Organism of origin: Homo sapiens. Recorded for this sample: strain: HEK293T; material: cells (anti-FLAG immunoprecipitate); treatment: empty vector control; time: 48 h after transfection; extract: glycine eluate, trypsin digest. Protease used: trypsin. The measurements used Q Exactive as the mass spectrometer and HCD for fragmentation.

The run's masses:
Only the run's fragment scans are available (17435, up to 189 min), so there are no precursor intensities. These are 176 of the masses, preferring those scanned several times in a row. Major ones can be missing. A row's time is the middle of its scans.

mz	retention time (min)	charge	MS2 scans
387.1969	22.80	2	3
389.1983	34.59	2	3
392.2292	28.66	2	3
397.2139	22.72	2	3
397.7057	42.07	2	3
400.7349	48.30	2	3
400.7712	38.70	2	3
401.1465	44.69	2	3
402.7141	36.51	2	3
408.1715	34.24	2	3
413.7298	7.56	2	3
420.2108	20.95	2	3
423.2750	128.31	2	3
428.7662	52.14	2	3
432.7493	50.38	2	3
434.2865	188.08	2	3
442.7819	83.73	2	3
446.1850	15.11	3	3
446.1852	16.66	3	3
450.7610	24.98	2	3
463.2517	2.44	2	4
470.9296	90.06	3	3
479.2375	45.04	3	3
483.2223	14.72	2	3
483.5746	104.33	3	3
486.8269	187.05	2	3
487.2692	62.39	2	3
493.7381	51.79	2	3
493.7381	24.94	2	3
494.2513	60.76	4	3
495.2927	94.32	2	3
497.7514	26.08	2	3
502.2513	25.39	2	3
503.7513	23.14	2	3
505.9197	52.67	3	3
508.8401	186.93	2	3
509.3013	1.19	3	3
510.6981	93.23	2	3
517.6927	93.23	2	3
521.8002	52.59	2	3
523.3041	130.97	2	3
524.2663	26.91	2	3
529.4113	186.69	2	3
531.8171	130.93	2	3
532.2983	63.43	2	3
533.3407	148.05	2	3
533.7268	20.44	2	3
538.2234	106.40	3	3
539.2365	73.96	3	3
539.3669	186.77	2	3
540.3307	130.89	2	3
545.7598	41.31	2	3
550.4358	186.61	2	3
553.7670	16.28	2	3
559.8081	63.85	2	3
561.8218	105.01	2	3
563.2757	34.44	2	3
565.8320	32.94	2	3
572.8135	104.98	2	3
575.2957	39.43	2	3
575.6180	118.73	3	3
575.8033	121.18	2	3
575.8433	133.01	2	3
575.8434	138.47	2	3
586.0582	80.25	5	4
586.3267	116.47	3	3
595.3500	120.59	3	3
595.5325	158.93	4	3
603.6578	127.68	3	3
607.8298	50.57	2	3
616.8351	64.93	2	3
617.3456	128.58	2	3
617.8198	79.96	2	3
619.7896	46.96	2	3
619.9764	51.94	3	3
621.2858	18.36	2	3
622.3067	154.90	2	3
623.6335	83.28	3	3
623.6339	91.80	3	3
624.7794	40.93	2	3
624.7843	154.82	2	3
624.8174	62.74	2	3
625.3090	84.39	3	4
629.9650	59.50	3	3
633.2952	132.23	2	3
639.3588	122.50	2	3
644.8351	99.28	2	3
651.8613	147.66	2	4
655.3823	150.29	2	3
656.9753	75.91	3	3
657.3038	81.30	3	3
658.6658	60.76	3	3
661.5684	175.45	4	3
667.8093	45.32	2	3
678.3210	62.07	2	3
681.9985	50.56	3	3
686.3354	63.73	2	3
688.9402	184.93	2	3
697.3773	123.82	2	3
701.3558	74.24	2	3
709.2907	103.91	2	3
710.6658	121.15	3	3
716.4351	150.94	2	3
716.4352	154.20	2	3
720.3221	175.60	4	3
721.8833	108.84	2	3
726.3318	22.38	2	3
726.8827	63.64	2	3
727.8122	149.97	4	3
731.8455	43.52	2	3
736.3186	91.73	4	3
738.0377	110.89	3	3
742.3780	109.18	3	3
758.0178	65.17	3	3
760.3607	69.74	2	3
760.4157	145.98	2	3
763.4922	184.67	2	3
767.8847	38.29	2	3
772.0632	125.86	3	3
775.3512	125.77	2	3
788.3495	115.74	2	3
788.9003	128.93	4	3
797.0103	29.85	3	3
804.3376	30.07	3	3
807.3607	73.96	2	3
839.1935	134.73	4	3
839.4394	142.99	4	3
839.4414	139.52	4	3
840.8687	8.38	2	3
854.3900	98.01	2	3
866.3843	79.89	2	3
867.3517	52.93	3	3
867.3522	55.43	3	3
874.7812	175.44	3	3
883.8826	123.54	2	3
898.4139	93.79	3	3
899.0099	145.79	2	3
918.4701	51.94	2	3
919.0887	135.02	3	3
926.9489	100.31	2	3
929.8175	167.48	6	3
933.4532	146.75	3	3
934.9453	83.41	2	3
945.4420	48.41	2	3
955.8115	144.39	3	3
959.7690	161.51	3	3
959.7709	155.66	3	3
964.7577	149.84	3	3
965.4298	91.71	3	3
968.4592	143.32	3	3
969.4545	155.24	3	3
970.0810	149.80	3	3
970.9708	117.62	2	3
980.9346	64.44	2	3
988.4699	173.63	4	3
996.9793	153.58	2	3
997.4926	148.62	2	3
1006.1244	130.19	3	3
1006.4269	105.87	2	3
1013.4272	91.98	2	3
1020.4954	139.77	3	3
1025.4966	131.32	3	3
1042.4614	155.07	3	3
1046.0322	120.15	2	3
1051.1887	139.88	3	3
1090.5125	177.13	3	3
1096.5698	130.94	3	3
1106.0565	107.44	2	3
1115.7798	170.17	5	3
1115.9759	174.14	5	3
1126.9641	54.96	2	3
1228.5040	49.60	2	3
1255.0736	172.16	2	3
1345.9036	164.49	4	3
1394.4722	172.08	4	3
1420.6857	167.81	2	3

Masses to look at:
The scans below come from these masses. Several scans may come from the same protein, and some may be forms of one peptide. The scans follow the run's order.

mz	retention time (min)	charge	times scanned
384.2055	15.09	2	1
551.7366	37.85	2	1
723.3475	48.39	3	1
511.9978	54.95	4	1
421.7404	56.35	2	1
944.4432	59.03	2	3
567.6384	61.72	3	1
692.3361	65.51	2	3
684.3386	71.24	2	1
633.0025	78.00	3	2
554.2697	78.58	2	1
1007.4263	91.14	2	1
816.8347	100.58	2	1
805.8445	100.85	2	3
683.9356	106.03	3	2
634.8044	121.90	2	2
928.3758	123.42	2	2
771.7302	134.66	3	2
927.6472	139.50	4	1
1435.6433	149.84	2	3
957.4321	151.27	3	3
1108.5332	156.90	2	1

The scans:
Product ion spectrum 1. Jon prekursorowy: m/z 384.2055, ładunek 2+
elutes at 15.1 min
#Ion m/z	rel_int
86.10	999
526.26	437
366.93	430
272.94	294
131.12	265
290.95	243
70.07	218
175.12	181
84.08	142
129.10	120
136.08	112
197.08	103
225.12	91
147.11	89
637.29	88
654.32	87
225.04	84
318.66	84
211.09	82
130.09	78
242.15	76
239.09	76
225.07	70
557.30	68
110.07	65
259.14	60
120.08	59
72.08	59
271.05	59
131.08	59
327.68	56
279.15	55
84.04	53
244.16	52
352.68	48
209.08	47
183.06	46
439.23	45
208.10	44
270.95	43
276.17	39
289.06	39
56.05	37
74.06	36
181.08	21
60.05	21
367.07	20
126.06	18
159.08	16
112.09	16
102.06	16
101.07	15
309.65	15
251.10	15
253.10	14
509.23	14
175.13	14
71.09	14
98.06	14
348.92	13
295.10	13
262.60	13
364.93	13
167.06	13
Ion assignments: none
Proposed sequence: none found

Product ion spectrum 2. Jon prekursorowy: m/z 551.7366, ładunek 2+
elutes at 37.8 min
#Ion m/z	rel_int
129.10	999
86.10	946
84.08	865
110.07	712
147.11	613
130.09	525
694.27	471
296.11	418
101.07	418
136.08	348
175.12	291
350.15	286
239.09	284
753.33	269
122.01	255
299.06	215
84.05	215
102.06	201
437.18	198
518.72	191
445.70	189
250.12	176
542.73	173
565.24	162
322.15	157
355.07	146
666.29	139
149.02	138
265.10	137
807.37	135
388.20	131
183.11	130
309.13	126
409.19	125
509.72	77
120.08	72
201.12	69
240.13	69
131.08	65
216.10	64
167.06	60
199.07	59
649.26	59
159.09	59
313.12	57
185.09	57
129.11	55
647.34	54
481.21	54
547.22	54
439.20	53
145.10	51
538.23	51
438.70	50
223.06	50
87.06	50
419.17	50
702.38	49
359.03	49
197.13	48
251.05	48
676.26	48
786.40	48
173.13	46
Ion assignments: y1+ +K (147.11) | y2+ +C(mmts) (296.11) | y3+ +L (409.19) | y4+ +E (538.23) | y5+ +Q (666.29) | y6+ +S (753.33) | y7++ +H (445.70) | b3+ +(pyro)-QTH (350.15) | b4+ +S (437.18) | b5+ +Q (565.24) | b6+ +E (694.27) | b7+ +L (807.37) | y1-H2O+ (129.10) | y1-NH3+ (130.09) | y5-NH3+ (649.26) | b4-H2O+ (419.17) | b5-H2O+ (547.22) | b6-H2O+ (676.26) | a1+ (84.05) | a2+ (185.09) | a3+ (322.15) | precursor-H2O++ (542.73) | int(SQ) (216.10) | K-NH3 immonium (84.08) | L/I immonium (86.10) | Q immonium (101.07) | E immonium (102.06) | H immonium (110.07)
Proposed sequence: (pyro)-QTHSQELC(mmts)K, firm, 99%
Source protein: Kinesin-like protein KIF11 (KIF11, P52732)

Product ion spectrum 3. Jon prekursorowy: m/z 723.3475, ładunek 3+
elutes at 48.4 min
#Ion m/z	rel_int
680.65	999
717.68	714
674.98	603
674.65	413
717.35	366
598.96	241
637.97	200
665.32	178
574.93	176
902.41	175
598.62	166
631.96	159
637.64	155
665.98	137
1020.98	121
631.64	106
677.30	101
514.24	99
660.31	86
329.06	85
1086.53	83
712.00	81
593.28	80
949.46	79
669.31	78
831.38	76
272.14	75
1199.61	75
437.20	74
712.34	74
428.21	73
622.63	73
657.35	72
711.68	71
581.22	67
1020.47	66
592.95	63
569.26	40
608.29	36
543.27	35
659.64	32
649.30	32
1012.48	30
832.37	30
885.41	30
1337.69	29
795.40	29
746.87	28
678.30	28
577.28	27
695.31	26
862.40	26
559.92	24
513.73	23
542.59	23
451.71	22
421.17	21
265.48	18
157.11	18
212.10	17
Ion assignments: y6+ (695.31) | y7+ +H (832.37) | y10++ +AIH (577.28) | b2+ +RD (272.14) | b4+ +QN (514.24) | b5+ +Y (677.30) | b7+ +PG (831.38) | b8+ +A (902.41) | b8++ (451.71) | b10+ +IA (1086.53) | b11+ +I (1199.61) | y5-NH3+ (581.22) | a5+ (649.30) | precursor-H2O+++ (717.35) | precursor-NH3+++ (717.68)
Proposed sequence: RDQNYPGAIAIHHPNVAEK with a calcium ion in place of two protons (+37.947 Da); the site is not settled, fair, 75%
Source protein: Protease 1 (P15636, Achromobacter lyticus), a common contaminant, if the peptide is right

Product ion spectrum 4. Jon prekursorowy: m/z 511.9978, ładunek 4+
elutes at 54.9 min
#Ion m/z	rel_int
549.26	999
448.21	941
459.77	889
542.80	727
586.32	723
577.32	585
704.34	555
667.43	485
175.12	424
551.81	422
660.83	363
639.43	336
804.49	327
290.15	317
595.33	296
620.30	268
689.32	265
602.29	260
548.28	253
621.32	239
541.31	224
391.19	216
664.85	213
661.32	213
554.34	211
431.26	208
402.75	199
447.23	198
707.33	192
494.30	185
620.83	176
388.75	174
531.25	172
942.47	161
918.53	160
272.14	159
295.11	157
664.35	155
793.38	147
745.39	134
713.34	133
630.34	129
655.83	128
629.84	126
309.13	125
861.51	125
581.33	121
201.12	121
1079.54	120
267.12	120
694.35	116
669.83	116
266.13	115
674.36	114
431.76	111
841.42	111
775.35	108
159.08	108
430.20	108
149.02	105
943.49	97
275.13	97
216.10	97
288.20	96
Ion assignments: y1+ +R (175.12) | y2+ +N(deam) (290.15) | y3+ +T (391.19) | y4+ +G (448.21) | y5+ +T (549.26) | y6+ +A (620.30) | y7+ +S (707.33) | b5+ (554.34) | b6+ +L (667.43) | b7+ +H (804.49) | b7++ (402.75) | b8+ +G (861.51) | b9+ +G (918.53) | b9++ (459.77) | b11++ +PS (551.81) | b12++ +S (595.33) | b13++ +C(mmts) (669.83) | b14++ +S (713.34) | y2-H2O+ (272.14) | y4-H2O+ (430.20) | y4-NH3++ (216.10) | y5-H2O+ (531.25) | y5-H2O++ (266.13) | y6-H2O+ (602.29) | y7-H2O+ (689.32) | b11-H2O++ (542.80) | b12-H2O++ (586.32) | b14-H2O++ (704.34) | a6+ (639.43) | int(SA) (159.08)
Proposed sequence: RVLGQLHGGPSSC(mmts)SATGTN(deam)R, firm, 98%
Source protein: Protease 1 (P15636, Achromobacter lyticus), a common contaminant

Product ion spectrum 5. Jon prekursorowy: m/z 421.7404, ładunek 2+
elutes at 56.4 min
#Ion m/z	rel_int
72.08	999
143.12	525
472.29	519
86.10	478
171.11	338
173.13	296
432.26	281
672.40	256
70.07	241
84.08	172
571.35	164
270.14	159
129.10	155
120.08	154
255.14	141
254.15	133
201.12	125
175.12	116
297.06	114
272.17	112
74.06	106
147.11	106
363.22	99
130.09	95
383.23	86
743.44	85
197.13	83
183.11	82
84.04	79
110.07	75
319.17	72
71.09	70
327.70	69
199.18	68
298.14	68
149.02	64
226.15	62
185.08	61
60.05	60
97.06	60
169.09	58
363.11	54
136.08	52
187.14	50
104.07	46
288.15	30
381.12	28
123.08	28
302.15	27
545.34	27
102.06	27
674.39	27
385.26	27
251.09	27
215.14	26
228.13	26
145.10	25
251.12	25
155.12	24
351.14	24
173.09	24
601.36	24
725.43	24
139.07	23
Ion assignments: y1+ +R (175.12) | y2+ +P (272.17) | y4+ +LS (472.29) | y7+ +LGT (743.44) | b3+ +(ac)-GLG (270.14) | y2-NH3+ (255.14) | y4-NH3++ (228.13) | y7-H2O+ (725.43) | y7-H2O++ (363.22) | S immonium (60.05) | P immonium (70.07) | T immonium (74.06) | L/I immonium (86.10)
Proposed sequence: (ac)-GLGTLSPR, good, 85% / EQLSIPR, speculative, 10%
Source protein: Tolloid-like protein 1 (TLL1, O43897)

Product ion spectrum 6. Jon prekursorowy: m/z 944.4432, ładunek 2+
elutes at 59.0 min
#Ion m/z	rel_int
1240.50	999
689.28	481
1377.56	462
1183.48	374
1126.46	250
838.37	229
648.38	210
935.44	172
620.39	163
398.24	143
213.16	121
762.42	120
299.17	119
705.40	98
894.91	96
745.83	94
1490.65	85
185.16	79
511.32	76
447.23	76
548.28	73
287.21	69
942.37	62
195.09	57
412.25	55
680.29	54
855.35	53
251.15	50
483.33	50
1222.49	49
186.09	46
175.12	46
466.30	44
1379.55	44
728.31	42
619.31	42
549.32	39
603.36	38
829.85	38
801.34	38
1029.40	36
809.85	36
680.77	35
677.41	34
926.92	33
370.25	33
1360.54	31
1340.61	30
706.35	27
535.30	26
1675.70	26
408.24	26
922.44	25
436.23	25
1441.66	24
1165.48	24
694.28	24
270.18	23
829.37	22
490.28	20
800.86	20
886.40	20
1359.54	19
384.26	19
Ion assignments: y1+ +R (175.12) | y4+ +GTN (447.23) | y5+ +T (548.28) | y6+ +A (619.31) | y7+ +S (706.35) | y8+ +C(mmts) (855.35) | y9+ +S (942.37) | y10+ +S (1029.40) | y11+ +P (1126.46) | y12+ +G (1183.48) | y13+ +G (1240.50) | y14+ +H (1377.56) | y14++ (689.28) | y15+ +L (1490.65) | y15++ (745.83) | y16++ +Q (809.85) | y17++ +G (838.37) | y18++ +L (894.91) | b2+ +VL (213.16) | b3+ +G (270.18) | b4+ +Q (398.24) | b5+ +L (511.32) | b6+ +H (648.38) | b7+ +G (705.40) | b8+ +G (762.42) | b14+ (1340.61) | b15+ +T (1441.66) | y12-H2O+ (1165.48) | y13-H2O+ (1222.49) | y14-H2O+ (1359.54) | y14-NH3+ (1360.54) | y14-NH3++ (680.77) | y16-H2O++ (800.86) | y16-NH3++ (801.34) | y17-NH3++ (829.85) | y18-NH3++ (886.40) | a2+ (185.16) | a4+ (370.25) | a5+ (483.33) | a6+ (620.39) | a7+ (677.41) | precursor-H2O++ (935.44) | int(GQ) (186.09) | int(HG) (195.09) | int(LH) (251.15) | int(LGQ) (299.17) | int(LGQL) (412.25) | int(GQLH) (436.23)
Proposed sequence: VLGQLHGGPSSC(mmts)SATGTNR, firm, 99%
Source protein: Protease 1 (P15636, Achromobacter lyticus), a common contaminant

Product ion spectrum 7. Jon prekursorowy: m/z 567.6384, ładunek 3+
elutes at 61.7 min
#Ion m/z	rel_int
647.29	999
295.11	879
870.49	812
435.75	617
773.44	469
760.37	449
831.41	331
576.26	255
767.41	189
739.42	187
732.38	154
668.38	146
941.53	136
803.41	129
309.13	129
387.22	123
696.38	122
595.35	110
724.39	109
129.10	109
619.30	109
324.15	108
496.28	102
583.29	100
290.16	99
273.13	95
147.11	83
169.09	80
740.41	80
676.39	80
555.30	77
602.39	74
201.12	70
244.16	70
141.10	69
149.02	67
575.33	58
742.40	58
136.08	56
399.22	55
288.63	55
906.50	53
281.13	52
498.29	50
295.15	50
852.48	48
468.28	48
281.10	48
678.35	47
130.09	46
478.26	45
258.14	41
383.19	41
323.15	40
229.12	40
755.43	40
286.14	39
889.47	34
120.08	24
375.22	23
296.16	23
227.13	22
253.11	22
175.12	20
Ion assignments: y1+ +K (147.11) | y3+ +VE (375.22) | y5+ +SL (575.33) | y6+ +T (676.39) | y7+ +P (773.44) | y7++ (387.22) | y8+ +P (870.49) | y8++ (435.75) | y9+ +A (941.53) | b5++ (253.11) | b6+ +A (576.26) | b6++ (288.63) | b7+ +A (647.29) | b7++ (324.15) | b8+ +I (760.37) | b9+ +A (831.41) | y1-H2O+ (129.10) | y1-NH3+ (130.09) | y2-H2O+ (258.14) | y7-H2O+ (755.43) | y8-H2O+ (852.48) | b7-CH4SO+ (583.29) | b8-CH4SO+ (696.38) | b9-CH4SO+ (767.41) | a7+ (619.30) | a8+ (732.38) | a9+ (803.41) | int(SL) (201.12) | int(VE) (229.12) | int(PTS) (286.14) | int(PPTS) (383.19) | int(PTSL) (399.22) | int(PPTSL) (496.28) | int(PTSLV) (498.29) | int(PPTSLV) (595.35)
Proposed sequence: RSM(ox)GGAAIAPPTSLVEK, firm, 99%
Source protein: Splicing factor 45 (RBM17, Q96I25)

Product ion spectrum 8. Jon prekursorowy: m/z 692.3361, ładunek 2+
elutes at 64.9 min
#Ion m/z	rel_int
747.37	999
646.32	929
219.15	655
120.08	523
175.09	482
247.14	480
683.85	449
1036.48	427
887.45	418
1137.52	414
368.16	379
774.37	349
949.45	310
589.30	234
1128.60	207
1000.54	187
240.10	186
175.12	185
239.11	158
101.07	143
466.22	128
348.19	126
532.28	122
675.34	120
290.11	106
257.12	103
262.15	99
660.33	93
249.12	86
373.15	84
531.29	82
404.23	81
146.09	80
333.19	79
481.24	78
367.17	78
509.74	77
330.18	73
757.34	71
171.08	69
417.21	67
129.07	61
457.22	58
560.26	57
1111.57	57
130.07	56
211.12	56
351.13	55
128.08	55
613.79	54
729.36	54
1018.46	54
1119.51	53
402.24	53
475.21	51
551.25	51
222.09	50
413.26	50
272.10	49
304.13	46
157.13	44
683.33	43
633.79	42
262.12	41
Ion assignments: y1+ +R (175.12) | y2+ +S (262.15) | y3+ +A (333.19) | y4+ +A (404.23) | y6+ +GA (532.28) | y7+ +G (589.30) | y8+ +G (646.32) | y9+ +T (747.37) | y10+ +W(ox) (949.45) | y11+ +S (1036.48) | y12+ +T (1137.52) | b2+ +VF (247.14) | b3+ +T (348.19) | y9-H2O+ (729.36) | y10-H2O++ (466.22) | y11-H2O++ (509.74) | y12-H2O+ (1119.51) | y12-H2O++ (560.26) | y13-H2O++ (633.79) | b3-H2O+ (330.18) | b4-H2O+ (417.21) | a2+ (219.15) | precursor-H2O++ (683.33) | int(GA-CO) (101.07) | int(GA) (129.07) | int(FT) (249.12) | int(GGAA) (257.12) | int(SW(ox)-CO) (262.12) | int(SW(ox)-H2O) (272.10) | int(SW(ox)) (290.11) | int(W(ox)T) (304.13) | F immonium (120.08)
Proposed sequence: VFTSW(ox)TGGGAAASR, good, 90%
Source protein: Protease 1 (P15636, Achromobacter lyticus), a common contaminant

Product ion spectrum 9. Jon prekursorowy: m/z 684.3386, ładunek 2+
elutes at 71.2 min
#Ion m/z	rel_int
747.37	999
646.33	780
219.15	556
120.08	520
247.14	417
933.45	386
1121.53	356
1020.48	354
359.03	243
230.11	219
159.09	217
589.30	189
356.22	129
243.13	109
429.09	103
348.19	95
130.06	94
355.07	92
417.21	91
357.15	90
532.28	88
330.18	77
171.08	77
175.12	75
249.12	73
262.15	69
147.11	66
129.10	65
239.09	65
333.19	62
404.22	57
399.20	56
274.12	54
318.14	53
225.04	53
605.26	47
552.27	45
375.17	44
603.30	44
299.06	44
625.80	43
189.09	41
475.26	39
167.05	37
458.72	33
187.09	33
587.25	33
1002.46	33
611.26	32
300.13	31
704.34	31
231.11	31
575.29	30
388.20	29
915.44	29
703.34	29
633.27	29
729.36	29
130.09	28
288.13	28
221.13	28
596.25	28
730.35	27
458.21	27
Compared with scan 8, the neutral mass is about 15.99 Da lighter. The peaks in common include that scan's y1+, y2+, y3+, y4+, y6+, y7+, y8+ and y9+. Moved by the same mass: scan 8's y10+ to 933.45, y11+ to 1020.48, y12+ to 1121.53.
Ion assignments: y1+ +R (175.12) | y2+ +S (262.15) | y3+ +A (333.19) | y4+ +A (404.22) | y5+ +A (475.26) | y6+ +G (532.28) | y7+ +G (589.30) | y8+ +G (646.33) | y9+ +T (747.37) | y10+ +W (933.45) | y11+ +S (1020.48) | y12+ +T (1121.53) | b2+ +VF (247.14) | b3+ +T (348.19) | y9-H2O+ (729.36) | y9-NH3+ (730.35) | y10-H2O+ (915.44) | y10-NH3++ (458.72) | y11-H2O+ (1002.46) | y12-H2O++ (552.27) | y13-H2O++ (625.80) | b3-H2O+ (330.18) | b4-H2O+ (417.21) | b5-H2O+ (603.30) | b6-H2O+ (704.34) | a2+ (219.15) | int(TS-H2O) (171.08) | int(TS) (189.09) | int(FT-CO) (221.13) | int(AAS) (230.11) | int(FT-H2O) (231.11) | int(FT) (249.12) | int(SW) (274.12) | int(WT) (288.13) | int(TSW-H2O) (357.15) | int(TSW) (375.17) | F immonium (120.08) | W immonium (159.09)
Proposed sequence: VFTSWTGGGAAASR, firm, 99%
Source protein: Protease 1 (P15636, Achromobacter lyticus), a common contaminant

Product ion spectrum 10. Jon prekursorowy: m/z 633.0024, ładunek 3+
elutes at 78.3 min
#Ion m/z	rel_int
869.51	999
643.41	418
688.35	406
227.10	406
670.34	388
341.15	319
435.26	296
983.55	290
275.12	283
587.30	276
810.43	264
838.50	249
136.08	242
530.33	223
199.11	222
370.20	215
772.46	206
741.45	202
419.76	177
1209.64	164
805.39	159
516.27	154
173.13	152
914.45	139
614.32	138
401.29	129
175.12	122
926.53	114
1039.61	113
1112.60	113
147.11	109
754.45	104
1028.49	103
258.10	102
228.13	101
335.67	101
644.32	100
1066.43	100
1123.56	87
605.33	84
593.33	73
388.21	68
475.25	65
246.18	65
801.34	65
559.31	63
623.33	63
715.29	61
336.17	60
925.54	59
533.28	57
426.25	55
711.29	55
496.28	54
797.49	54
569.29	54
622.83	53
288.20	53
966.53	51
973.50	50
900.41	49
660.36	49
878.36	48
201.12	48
Ion assignments: y1+ +R (175.12) | y2+ +L (288.20) | y3+ +L (401.29) | y4+ +E (530.33) | y5+ +I (643.41) | y6+ +E (772.46) | y7+ +P (869.51) | y7++ (435.26) | y8+ +N (983.55) | y9+ +E (1112.60) | y10+ +P (1209.64) | y10++ (605.33) | b2+ +HH (275.12) | b3+ +L (388.21) | b5+ +GA (516.27) | b6+ +A (587.30) | b7+ +T (688.35) | b9+ +PE (914.45) | b10+ +N (1028.49) | y6-H2O+ (754.45) | y7-H2O++ (426.25) | y8-NH3+ (966.53) | b3-H2O+ (370.20) | b6-H2O+ (569.29) | b7-H2O+ (670.34) | b7-H2O++ (335.67) | a6+ (559.31) | a7+ (660.36) | int(TP) (199.11) | int(PE) (227.10) | int(PEN) (341.15)
Proposed sequence: HHLGAATPENPEIELLR, firm, 99%
Source protein: c-Myc-binding protein (MYCBP, Q99417)

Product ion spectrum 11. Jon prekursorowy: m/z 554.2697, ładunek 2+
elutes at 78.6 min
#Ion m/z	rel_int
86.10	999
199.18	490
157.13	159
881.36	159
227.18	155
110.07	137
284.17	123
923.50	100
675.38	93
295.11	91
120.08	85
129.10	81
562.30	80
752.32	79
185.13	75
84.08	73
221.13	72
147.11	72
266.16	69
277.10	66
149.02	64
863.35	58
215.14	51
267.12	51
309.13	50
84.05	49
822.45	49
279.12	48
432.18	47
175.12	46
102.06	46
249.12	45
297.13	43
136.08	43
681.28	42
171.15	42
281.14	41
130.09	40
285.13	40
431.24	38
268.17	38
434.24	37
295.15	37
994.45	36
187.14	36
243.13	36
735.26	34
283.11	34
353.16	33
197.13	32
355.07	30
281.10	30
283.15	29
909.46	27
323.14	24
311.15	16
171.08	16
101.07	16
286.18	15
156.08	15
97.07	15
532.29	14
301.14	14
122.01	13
Ion assignments: y1+ +K (147.11) | y2+ +H (284.17) | y3+ +F (431.24) | y4+ +T (532.29) | y5+ +C(mmts) (681.28) | y6+ +A (752.32) | y7+ +E (881.36) | y8+ +L (994.45) | b2+ +LL (227.18) | y1-H2O+ (129.10) | y1-NH3+ (130.09) | y2-H2O+ (266.16) | y7-H2O+ (863.35) | y7-H2O++ (432.18) | a2+ (199.18) | int(LE-CO) (215.14) | int(TF-CO) (221.13) | int(LE) (243.13) | int(TF) (249.12) | int(FH) (285.13) | E-H2O immonium (84.05) | K-NH3 immonium (84.08) | L/I immonium (86.10) | E immonium (102.06) | H immonium (110.07) | F immonium (120.08)
Proposed sequence: LLEAC(mmts)TFHK, firm, 99%
Source protein: Serotransferrin (TF, Q29443, Bos taurus), a common contaminant

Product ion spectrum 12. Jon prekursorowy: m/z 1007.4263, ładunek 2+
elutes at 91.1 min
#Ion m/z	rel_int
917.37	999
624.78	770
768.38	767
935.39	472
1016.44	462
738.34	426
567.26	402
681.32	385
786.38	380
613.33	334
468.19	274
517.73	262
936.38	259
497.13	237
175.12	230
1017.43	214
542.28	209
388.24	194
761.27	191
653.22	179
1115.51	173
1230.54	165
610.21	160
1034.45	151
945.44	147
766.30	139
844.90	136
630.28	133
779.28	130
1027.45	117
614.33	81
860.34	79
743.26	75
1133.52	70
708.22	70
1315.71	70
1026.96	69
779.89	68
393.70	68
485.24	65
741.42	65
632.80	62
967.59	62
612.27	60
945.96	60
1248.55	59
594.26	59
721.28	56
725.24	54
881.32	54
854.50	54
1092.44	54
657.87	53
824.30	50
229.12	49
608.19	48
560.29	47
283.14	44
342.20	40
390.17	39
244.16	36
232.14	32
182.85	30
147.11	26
Ion assignments: y1+ +R (175.12) | y3+ +GR (388.24) | y5+ +GD (560.29) | y7+ +PE (786.38) | y8+ +C(mmts) (935.39) | y9+ +V (1034.45) | y9++ (517.73) | y10+ +V (1133.52) | y10++ (567.26) | y11+ +D (1248.55) | y11++ (624.78) | y12++ +I (681.32) | y13++ +N (738.34) | b7+ (653.22) | b8+ +I (766.30) | y5-H2O+ (542.28) | y7-H2O+ (768.38) | y8-H2O+ (917.37) | y9-H2O+ (1016.44) | y9-NH3+ (1017.43) | y10-H2O+ (1115.51) | y11-H2O+ (1230.54) | b4-H2O+ (283.14) | int(ID) (229.12) | int(PEGDGR) (612.27)
Proposed sequence: GVSGSC(triox)NIDVVC(mmts)PEGDGRR, good, 85%
Source protein: Protease 1 (P15636, Achromobacter lyticus), a common contaminant

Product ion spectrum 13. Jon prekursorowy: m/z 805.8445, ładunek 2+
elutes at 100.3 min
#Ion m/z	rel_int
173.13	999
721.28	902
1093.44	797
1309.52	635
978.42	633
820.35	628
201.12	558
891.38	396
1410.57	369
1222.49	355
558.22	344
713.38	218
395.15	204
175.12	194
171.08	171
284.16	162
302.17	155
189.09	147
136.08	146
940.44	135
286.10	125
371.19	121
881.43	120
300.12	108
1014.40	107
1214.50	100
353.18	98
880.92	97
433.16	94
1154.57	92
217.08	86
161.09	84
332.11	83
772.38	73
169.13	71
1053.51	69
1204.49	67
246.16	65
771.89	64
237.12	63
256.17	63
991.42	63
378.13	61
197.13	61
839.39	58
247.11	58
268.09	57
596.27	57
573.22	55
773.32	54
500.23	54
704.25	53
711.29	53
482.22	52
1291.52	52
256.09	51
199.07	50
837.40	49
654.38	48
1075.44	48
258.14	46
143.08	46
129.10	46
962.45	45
Ion assignments: y1+ +R (175.12) | y2+ +A (246.16) | y3+ +C(mmts) (395.15) | y4+ +Y (558.22) | y5+ +Y (721.28) | y6+ +V (820.35) | y7+ +A (891.38) | y8+ +S (978.42) | y9+ +D (1093.44) | y10+ +E (1222.49) | y11+ +S (1309.52) | y12+ +T (1410.57) | b2+ +SL (201.12) | b3+ +T (302.17) | y3-NH3+ (378.13) | y5-NH3+ (704.25) | y9-H2O+ (1075.44) | y11-H2O+ (1291.52) | b3-H2O+ (284.16) | b4-H2O+ (371.19) | b5-H2O+ (500.23) | a2+ (173.13) | int(TS-CO) (161.09) | int(TS-H2O) (171.08) | int(TS) (189.09) | int(SE-H2O) (199.07) | int(SE) (217.08) | int(SAV) (258.14) | int(SED) (332.11) | int(TSED) (433.16) | Y immonium (136.08)
Proposed sequence: SLTSEDSAVYYC(mmts)AR, firm, 99%

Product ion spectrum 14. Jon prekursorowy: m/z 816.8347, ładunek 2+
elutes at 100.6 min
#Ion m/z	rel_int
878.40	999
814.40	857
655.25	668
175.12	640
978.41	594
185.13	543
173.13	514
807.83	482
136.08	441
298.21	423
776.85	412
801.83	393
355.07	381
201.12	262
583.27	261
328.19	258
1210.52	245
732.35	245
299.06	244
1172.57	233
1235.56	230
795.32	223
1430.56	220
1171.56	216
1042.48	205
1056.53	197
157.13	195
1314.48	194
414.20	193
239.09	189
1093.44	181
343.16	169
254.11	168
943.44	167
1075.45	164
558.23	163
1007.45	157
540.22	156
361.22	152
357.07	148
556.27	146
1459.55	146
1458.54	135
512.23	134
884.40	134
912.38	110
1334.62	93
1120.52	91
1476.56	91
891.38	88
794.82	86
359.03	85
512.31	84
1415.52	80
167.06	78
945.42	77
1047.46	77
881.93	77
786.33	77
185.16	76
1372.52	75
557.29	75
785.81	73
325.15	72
Against scan 13, this peptide measures about 21.98 Da heavier. Recurring here: that scan's b2+, y1+, y7+, y8+ and y9+.
Ion assignments: y1+ +R (175.12) | y7+ (891.38) | y8+ +S (978.41) | y9+ +D (1093.44) | b2+ +SL (201.12) | b5+ +TSE(na) (540.22) | b6+ +D (655.25) | b9+ +SAV (912.38) | b10+ +Y (1075.45) | b13+ +YC(mmts)A (1458.54) | y11-NH3+ (1314.48) | y12-NH3+ (1415.52) | b8-H2O+ (795.32) | a2+ (173.13) | a5+ (512.23) | a10+ (1047.46) | a13+ (1430.56) | precursor-H2O++ (807.83) | Y immonium (136.08) | b13+ iso1 (1459.55)
Proposed sequence: SLTSEDSAVYYC(mmts)AR, carrying a sodium ion in place of a proton (+21.982 Da) at an undetermined site, good, 90%

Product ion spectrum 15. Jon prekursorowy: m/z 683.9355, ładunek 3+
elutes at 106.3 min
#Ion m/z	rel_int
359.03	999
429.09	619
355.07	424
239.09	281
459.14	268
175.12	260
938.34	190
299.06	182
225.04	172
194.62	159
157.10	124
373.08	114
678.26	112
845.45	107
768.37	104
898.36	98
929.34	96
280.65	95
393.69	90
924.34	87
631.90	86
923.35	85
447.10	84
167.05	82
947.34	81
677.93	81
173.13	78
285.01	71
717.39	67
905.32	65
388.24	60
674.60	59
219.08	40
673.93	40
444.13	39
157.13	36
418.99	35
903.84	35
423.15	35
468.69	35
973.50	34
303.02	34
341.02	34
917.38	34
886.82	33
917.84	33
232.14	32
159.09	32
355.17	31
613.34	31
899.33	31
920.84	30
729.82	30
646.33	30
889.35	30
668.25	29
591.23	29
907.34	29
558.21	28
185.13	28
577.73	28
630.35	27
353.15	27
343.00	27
Ion assignments: y1+ +R (175.12) | y3+ +GR (388.24) | y3++ (194.62) | y5++ +GD (280.65) | y7++ +PE (393.69) | y16++ (903.84) | y17++ +S (947.34) | y17+++ (631.90) | b2+ +GV (157.10) | b18++ (938.34) | y7-H2O+ (768.37) | b18-H2O++ (929.34) | precursor-H2O+++ (677.93) | precursor-NH3+++ (678.26)
Proposed sequence: GVSGSC(mmts)NIDVVC(mmts)PEGDGRR with a calcium ion in place of two protons (+37.947 Da) (unlocalised), tentative, 40%
Source protein: Protease 1 (P15636, Achromobacter lyticus), a common contaminant, if the peptide is right

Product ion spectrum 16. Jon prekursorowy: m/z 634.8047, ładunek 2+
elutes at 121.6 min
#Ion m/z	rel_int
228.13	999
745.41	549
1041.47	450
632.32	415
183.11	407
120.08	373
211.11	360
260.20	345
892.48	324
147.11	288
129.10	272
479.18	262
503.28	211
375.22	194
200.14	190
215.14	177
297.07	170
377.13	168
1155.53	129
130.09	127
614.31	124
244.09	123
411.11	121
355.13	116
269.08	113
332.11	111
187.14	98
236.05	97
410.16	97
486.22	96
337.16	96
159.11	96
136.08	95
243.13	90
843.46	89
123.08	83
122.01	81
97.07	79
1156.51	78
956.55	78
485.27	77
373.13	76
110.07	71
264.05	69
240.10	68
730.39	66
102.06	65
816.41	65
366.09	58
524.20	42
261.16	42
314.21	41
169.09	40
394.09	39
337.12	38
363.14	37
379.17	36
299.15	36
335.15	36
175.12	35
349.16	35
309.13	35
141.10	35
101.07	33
Ion assignments: y1+ +K (147.11) | y2+ +L (260.20) | y3+ +D (375.22) | y4+ +Q (503.28) | y5+ +E (632.32) | y6+ +L (745.41) | y7+ +F (892.48) | y8+ +C(mmts) (1041.47) | y9+ +N (1155.53) | b2+ +LN (228.13) | b3+ +C(mmts) (377.13) | b4+ +F (524.20) | y1-H2O+ (129.10) | y1-NH3+ (130.09) | y4-H2O+ (485.27) | y5-H2O+ (614.31) | b2-NH3+ (211.11) | a2+ (200.14) | int(LE-CO) (215.14) | int(NC(mmts)-CO) (236.05) | int(LE) (243.13) | int(QD) (244.09) | int(FL) (261.16) | int(NC(mmts)) (264.05) | int(C(mmts)F-CO) (269.08) | int(C(mmts)F) (297.07) | int(EQD-H2O) (355.13) | int(EQD) (373.13) | int(C(mmts)FL) (410.16) | int(NC(mmts)F) (411.11) | int(LEQD) (486.22) | Q immonium (101.07) | E immonium (102.06) | F immonium (120.08)
Proposed sequence: LNC(mmts)FLEQDLK, firm, 99%
Source protein: Kinesin-like protein KIF11 (KIF11, P52732)

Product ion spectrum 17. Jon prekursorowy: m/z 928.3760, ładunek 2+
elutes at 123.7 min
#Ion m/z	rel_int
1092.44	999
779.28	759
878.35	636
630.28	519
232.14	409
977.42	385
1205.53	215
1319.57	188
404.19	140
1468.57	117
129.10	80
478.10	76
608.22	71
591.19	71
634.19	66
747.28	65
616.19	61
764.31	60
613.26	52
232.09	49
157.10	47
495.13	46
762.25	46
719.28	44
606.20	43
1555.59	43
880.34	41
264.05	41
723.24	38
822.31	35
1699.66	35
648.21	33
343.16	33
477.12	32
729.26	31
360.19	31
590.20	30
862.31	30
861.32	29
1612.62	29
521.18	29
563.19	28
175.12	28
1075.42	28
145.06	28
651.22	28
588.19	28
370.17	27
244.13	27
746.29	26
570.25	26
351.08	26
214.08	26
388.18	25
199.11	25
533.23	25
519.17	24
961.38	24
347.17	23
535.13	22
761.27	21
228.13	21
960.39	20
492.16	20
Ion assignments: y1+ +R (175.12) | y2+ +G (232.14) | y3+ +D (347.17) | y4+ +G (404.19) | y5+ +E (533.23) | y6+ +P (630.28) | y7+ +C(mmts) (779.28) | y8+ +V (878.35) | y9+ +V (977.42) | y10+ +D (1092.44) | y11+ +I (1205.53) | y12+ +N (1319.57) | y13+ +C(mmts) (1468.57) | y14+ +S (1555.59) | y15+ +G (1612.62) | y16+ +S (1699.66) | b2+ +GV (157.10) | b3+ +S (244.13) | b5+ +GS (388.18) | b7+ +C(mmts)N (651.22) | b8+ +I (764.31) | y6-NH3+ (613.26) | y7-H2O+ (761.27) | y7-NH3+ (762.25) | y10-NH3+ (1075.42) | b5-H2O+ (370.17) | b6-H2O+ (519.17) | b7-NH3+ (634.19) | b8-H2O+ (746.29) | b8-NH3+ (747.28) | b9-H2O+ (861.32) | b9-NH3+ (862.31) | b10-H2O+ (960.39) | b10-NH3+ (961.38) | a2+ (129.10) | a5+ (360.19) | int(SG) (145.06) | int(SGS-H2O) (214.08) | int(NI) (228.13) | int(SGS) (232.09) | int(C(mmts)N) (264.05) | int(NID) (343.16) | int(SC(mmts)N) (351.08) | int(C(mmts)NID) (492.16)
Proposed sequence: GVSGSC(mmts)NIDVVC(mmts)PEGDGR, firm, 99%
Source protein: Protease 1 (P15636, Achromobacter lyticus), a common contaminant

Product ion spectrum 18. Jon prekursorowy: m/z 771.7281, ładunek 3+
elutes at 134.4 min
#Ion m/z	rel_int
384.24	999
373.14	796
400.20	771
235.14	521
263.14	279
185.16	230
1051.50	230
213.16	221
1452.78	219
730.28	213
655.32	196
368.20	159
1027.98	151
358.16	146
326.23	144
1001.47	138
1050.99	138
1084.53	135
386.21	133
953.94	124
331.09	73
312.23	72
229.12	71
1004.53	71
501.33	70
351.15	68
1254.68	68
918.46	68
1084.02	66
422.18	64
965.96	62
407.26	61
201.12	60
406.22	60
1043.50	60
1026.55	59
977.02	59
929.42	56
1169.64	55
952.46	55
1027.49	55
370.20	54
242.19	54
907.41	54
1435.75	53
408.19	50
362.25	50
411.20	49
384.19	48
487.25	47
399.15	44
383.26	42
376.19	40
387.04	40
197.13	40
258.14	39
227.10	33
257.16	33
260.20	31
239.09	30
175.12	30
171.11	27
Ion assignments: y2+ +LK (260.20) | y3+ +F (407.26) | y9+ (1004.53) | y16++ (965.96) | y17++ +A (1001.47) | y18++ +V (1050.99) | b2+ +VL (213.16) | b3+ +V (312.23) | b4+ +A (383.26) | b11++ (655.32) | b17++ (953.94) | b18++ +F (1027.49) | b19++ +L (1084.02) | y2-H2O+ (242.19) | a2+ (185.16) | y18++ iso1 (1051.50) | b19++ iso1 (1084.53)
Proposed sequence: VLVALYEEPEKPNSALDFLK and a calcium ion in place of two protons (+37.947 Da), position not fixed by the fragments, tentative, 40%
Source protein: c-Myc-binding protein (MYCBP, Q99417), if the peptide is right

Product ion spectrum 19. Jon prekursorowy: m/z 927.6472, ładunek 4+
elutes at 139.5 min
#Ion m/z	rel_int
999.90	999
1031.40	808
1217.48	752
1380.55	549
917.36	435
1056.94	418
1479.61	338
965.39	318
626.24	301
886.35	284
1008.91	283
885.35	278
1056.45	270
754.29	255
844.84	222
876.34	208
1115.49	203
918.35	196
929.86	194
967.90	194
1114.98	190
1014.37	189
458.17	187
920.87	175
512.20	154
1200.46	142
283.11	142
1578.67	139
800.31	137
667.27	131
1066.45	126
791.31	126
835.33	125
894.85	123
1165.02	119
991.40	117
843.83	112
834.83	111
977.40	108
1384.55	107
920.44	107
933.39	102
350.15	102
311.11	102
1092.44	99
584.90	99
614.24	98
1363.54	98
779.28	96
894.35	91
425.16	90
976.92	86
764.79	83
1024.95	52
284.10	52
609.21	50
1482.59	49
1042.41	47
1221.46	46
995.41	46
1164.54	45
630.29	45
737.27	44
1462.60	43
Ion assignments: y3+ +TC(mmts)R (425.16) | y4+ +S (512.20) | y5+ +N (626.24) | y6+ +Q (754.29) | y7+ +Y (917.36) | y8+ +N (1031.40) | y9+ +W (1217.48) | y10+ +Y (1380.55) | y11+ +V (1479.61) | y12+ +V (1578.67) | b2+ +M(ox)Y (311.11) | b3+ +F (458.17) | b13++ (764.79) | b14++ +A (800.31) | b15++ +S (843.83) | b16++ +T (894.35) | b17++ +A (929.86) | b18++ +A (965.39) | b19++ +S (1008.91) | b21++ +IV (1114.98) | y5-NH3+ (609.21) | y6-NH3+ (737.27) | y8-NH3+ (1014.37) | y9-NH3+ (1200.46) | y11-NH3+ (1462.60) | b12-CH4SO+ (1363.54) | b14-H2O++ (791.31) | b15-H2O++ (834.83) | b16-H2O++ (885.35) | b17-H2O++ (920.87) | b19-H2O++ (999.90) | b20-H2O++ (1056.45) | a2+ (283.11) | int(YW) (350.15) | b15-H2O++ iso1 (835.33) | b16++ iso1 (894.85) | b20-H2O++ iso1 (1056.94)
Proposed sequence: M(ox)YFLTAHHC(mmts)GM(ox)GTASTAASIVVYWNYQNSTC(mmts)R, firm, 99%
Source protein: Protease 1 (P15636, Achromobacter lyticus), a common contaminant

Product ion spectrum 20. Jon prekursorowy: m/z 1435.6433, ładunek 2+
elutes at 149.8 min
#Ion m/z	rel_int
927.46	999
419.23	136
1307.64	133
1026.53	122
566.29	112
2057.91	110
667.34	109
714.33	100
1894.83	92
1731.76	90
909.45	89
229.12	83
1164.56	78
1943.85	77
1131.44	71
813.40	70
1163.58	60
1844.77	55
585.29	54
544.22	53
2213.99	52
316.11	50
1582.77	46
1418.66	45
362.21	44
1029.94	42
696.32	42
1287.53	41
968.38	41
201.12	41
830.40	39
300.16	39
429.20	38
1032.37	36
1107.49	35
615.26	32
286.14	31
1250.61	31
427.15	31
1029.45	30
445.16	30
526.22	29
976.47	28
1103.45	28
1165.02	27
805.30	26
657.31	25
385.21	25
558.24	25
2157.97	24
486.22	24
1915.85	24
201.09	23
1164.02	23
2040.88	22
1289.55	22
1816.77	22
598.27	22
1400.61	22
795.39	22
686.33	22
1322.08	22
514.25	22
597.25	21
Ion assignments: y4+ (362.21) | y5+ +G (419.23) | y6+ +F (566.29) | y7+ +T (667.34) | y8+ +Y (830.40) | y9+ +P (927.46) | b2+ +VE (229.12) | b3+ +A (300.16) | b4+ +E (429.20) | b5+ +D (544.22) | b17+ (1943.85) | y9-H2O+ (909.45) | b5-H2O+ (526.22) | b10-H2O+ (1107.49) | a2+ (201.12) | a17+ (1915.85) | int(EA) (201.09) | int(AED) (316.11) | int(EAED) (445.16)
Proposed sequence: VEAEDVGVYYC(mmts)AN(deam)LQELPYTFGGGTK, fair, 65% / VEAEDVGVYYC(mmts)ANLQ(deam)ELPYTFGGGTK, speculative, 15%

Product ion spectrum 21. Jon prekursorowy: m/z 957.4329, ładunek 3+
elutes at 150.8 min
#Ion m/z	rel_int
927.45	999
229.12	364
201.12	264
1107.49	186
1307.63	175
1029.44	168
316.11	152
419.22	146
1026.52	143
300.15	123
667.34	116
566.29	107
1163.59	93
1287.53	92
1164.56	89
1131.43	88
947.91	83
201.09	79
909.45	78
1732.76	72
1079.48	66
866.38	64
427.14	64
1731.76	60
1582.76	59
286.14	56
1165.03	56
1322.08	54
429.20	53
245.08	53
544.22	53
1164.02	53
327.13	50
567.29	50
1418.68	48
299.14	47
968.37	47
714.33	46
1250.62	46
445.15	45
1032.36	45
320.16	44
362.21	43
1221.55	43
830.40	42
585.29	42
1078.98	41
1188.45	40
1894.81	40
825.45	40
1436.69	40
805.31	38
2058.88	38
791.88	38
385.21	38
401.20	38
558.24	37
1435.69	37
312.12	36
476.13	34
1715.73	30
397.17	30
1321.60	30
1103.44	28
Ion assignments: y4+ (362.21) | y5+ +G (419.22) | y6+ +F (566.29) | y7+ +T (667.34) | y8+ +Y (830.40) | y9+ +P (927.45) | y22++ (1221.55) | y24++ +AE (1321.60) | b2+ +VE (229.12) | b3+ +A (300.15) | b4+ +E (429.20) | y9-H2O+ (909.45) | b10-H2O+ (1107.49) | a2+ (201.12) | a4+ (401.20) | int(EA) (201.09) | int(ED) (245.08) | int(YY-CO) (299.14) | int(AED) (316.11) | int(GVY) (320.16) | int(YY) (327.13) | int(EAED) (445.15) | int(YYC(mmts)) (476.13)
Proposed sequence: VEAEDVGVYYC(mmts)AN(deam)LQELPYTFGGGTK, fair, 70% / VEAEDVGVYYC(mmts)ANLQ(deam)ELPYTFGGGTK, speculative, 15%

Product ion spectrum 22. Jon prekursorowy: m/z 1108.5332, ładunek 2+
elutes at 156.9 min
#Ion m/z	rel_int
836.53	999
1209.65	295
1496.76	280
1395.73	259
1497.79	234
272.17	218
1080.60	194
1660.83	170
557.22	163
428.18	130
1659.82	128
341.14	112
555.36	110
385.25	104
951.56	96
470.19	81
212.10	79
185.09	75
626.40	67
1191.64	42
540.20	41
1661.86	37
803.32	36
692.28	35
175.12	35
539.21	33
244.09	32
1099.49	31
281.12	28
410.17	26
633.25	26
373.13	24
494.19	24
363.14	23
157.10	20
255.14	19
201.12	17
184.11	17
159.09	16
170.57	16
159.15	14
Ion assignments: y1+ +R (175.12) | y2+ +P (272.17) | y3+ +I (385.25) | y5+ +GI (555.36) | y6+ +A (626.40) | y8+ +PL (836.53) | y9+ +D (951.56) | y10+ +E (1080.60) | y11+ +E (1209.65) | y12+ +W (1395.73) | y13+ +T (1496.76) | y14+ +Y (1659.82) | b2+ +SP (185.09) | b4+ +NE (428.18) | b5+ +E (557.22) | y2-NH3+ (255.14) | y11-H2O+ (1191.64) | b3-H2O+ (281.12) | b4-H2O+ (410.17) | b5-H2O+ (539.21) | b7-H2O+ (803.32) | a2+ (157.10) | int(PN-CO) (184.11) | int(PN) (212.10) | int(NE) (244.09) | int(PNE) (341.14) | int(NEE) (373.13) | int(PNEE) (470.19) | int(PNEEY) (633.25) | W immonium (159.09) | y14+ iso1 (1660.83)
Proposed sequence: SPNEEYTWEEDPLAGIIPR, firm, 99%
Source protein: Kinesin-like protein KIF11 (KIF11, P52732)

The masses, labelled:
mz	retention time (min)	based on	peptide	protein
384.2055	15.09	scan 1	unassigned	-
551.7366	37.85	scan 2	(pyro)-QTHSQELC(mmts)K	KIF11
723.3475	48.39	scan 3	RDQNYPGAIAIHHPNVAEK, carrying a calcium ion in place of two protons (+37.947 Da) at an undetermined site (uncertain)	Protease 1 (P15636) of Achromobacter lyticus, a contaminant, if the peptide is right
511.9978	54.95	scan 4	RVLGQLHGGPSSC(mmts)SATGTN(deam)R	Protease 1 (P15636) of Achromobacter lyticus, a contaminant
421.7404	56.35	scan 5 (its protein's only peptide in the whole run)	(ac)-GLGTLSPR	TLL1 (rests on one peptide)
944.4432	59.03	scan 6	VLGQLHGGPSSC(mmts)SATGTNR	Protease 1 (P15636) of Achromobacter lyticus, a contaminant
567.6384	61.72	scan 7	RSM(ox)GGAAIAPPTSLVEK	RBM17
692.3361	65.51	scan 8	VFTSW(ox)TGGGAAASR	Protease 1 (P15636) of Achromobacter lyticus, a contaminant
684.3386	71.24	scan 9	VFTSWTGGGAAASR	Protease 1 (P15636) of Achromobacter lyticus, a contaminant
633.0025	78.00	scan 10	HHLGAATPENPEIELLR	MYCBP
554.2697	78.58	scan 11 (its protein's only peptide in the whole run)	LLEAC(mmts)TFHK	TF of Bos taurus, a contaminant (rests on one peptide)
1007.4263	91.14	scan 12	GVSGSC(triox)NIDVVC(mmts)PEGDGRR	Protease 1 (P15636) of Achromobacter lyticus, a contaminant
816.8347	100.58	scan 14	SLTSEDSAVYYC(mmts)AR plus a sodium ion in place of a proton (+21.982 Da), site not determined	-
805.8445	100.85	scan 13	SLTSEDSAVYYC(mmts)AR	-
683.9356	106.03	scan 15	GVSGSC(mmts)NIDVVC(mmts)PEGDGRR + a calcium ion in place of two protons (+37.947 Da) (site open) (only a guess)	Protease 1 (P15636) of Achromobacter lyticus, a contaminant, if the peptide is right
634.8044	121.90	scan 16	LNC(mmts)FLEQDLK	KIF11
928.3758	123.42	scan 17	GVSGSC(mmts)NIDVVC(mmts)PEGDGR	Protease 1 (P15636) of Achromobacter lyticus, a contaminant
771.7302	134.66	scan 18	VLVALYEEPEKPNSALDFLK with a calcium ion in place of two protons (+37.947 Da); the site is not settled (only a guess)	MYCBP, if the peptide is right
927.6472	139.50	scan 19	M(ox)YFLTAHHC(mmts)GM(ox)GTASTAASIVVYWNYQNSTC(mmts)R	Protease 1 (P15636) of Achromobacter lyticus, a contaminant
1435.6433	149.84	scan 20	VEAEDVGVYYC(mmts)AN(deam)LQELPYTFGGGTK (uncertain)	-
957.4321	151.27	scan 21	VEAEDVGVYYC(mmts)AN(deam)LQELPYTFGGGTK (site uncertain)	-
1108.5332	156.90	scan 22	SPNEEYTWEEDPLAGIIPR	KIF11

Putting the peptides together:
- Scans 2, 16 and 22: 3 peptides of Kinesin-like protein KIF11 (KIF11, P52732). These scans cover residues 120-138, 716-724 and 909-918 of its 1056 residues.
- Scans 4, 6, 8, 9, 12, 17 and 19: 6 peptides of Protease 1 (P15636, Achromobacter lyticus), a common contaminant. These scans cover residues 206-224, 255-286, 409-428 and 435-448 of its 653 residues. Scans 3 and 15 may belong here too.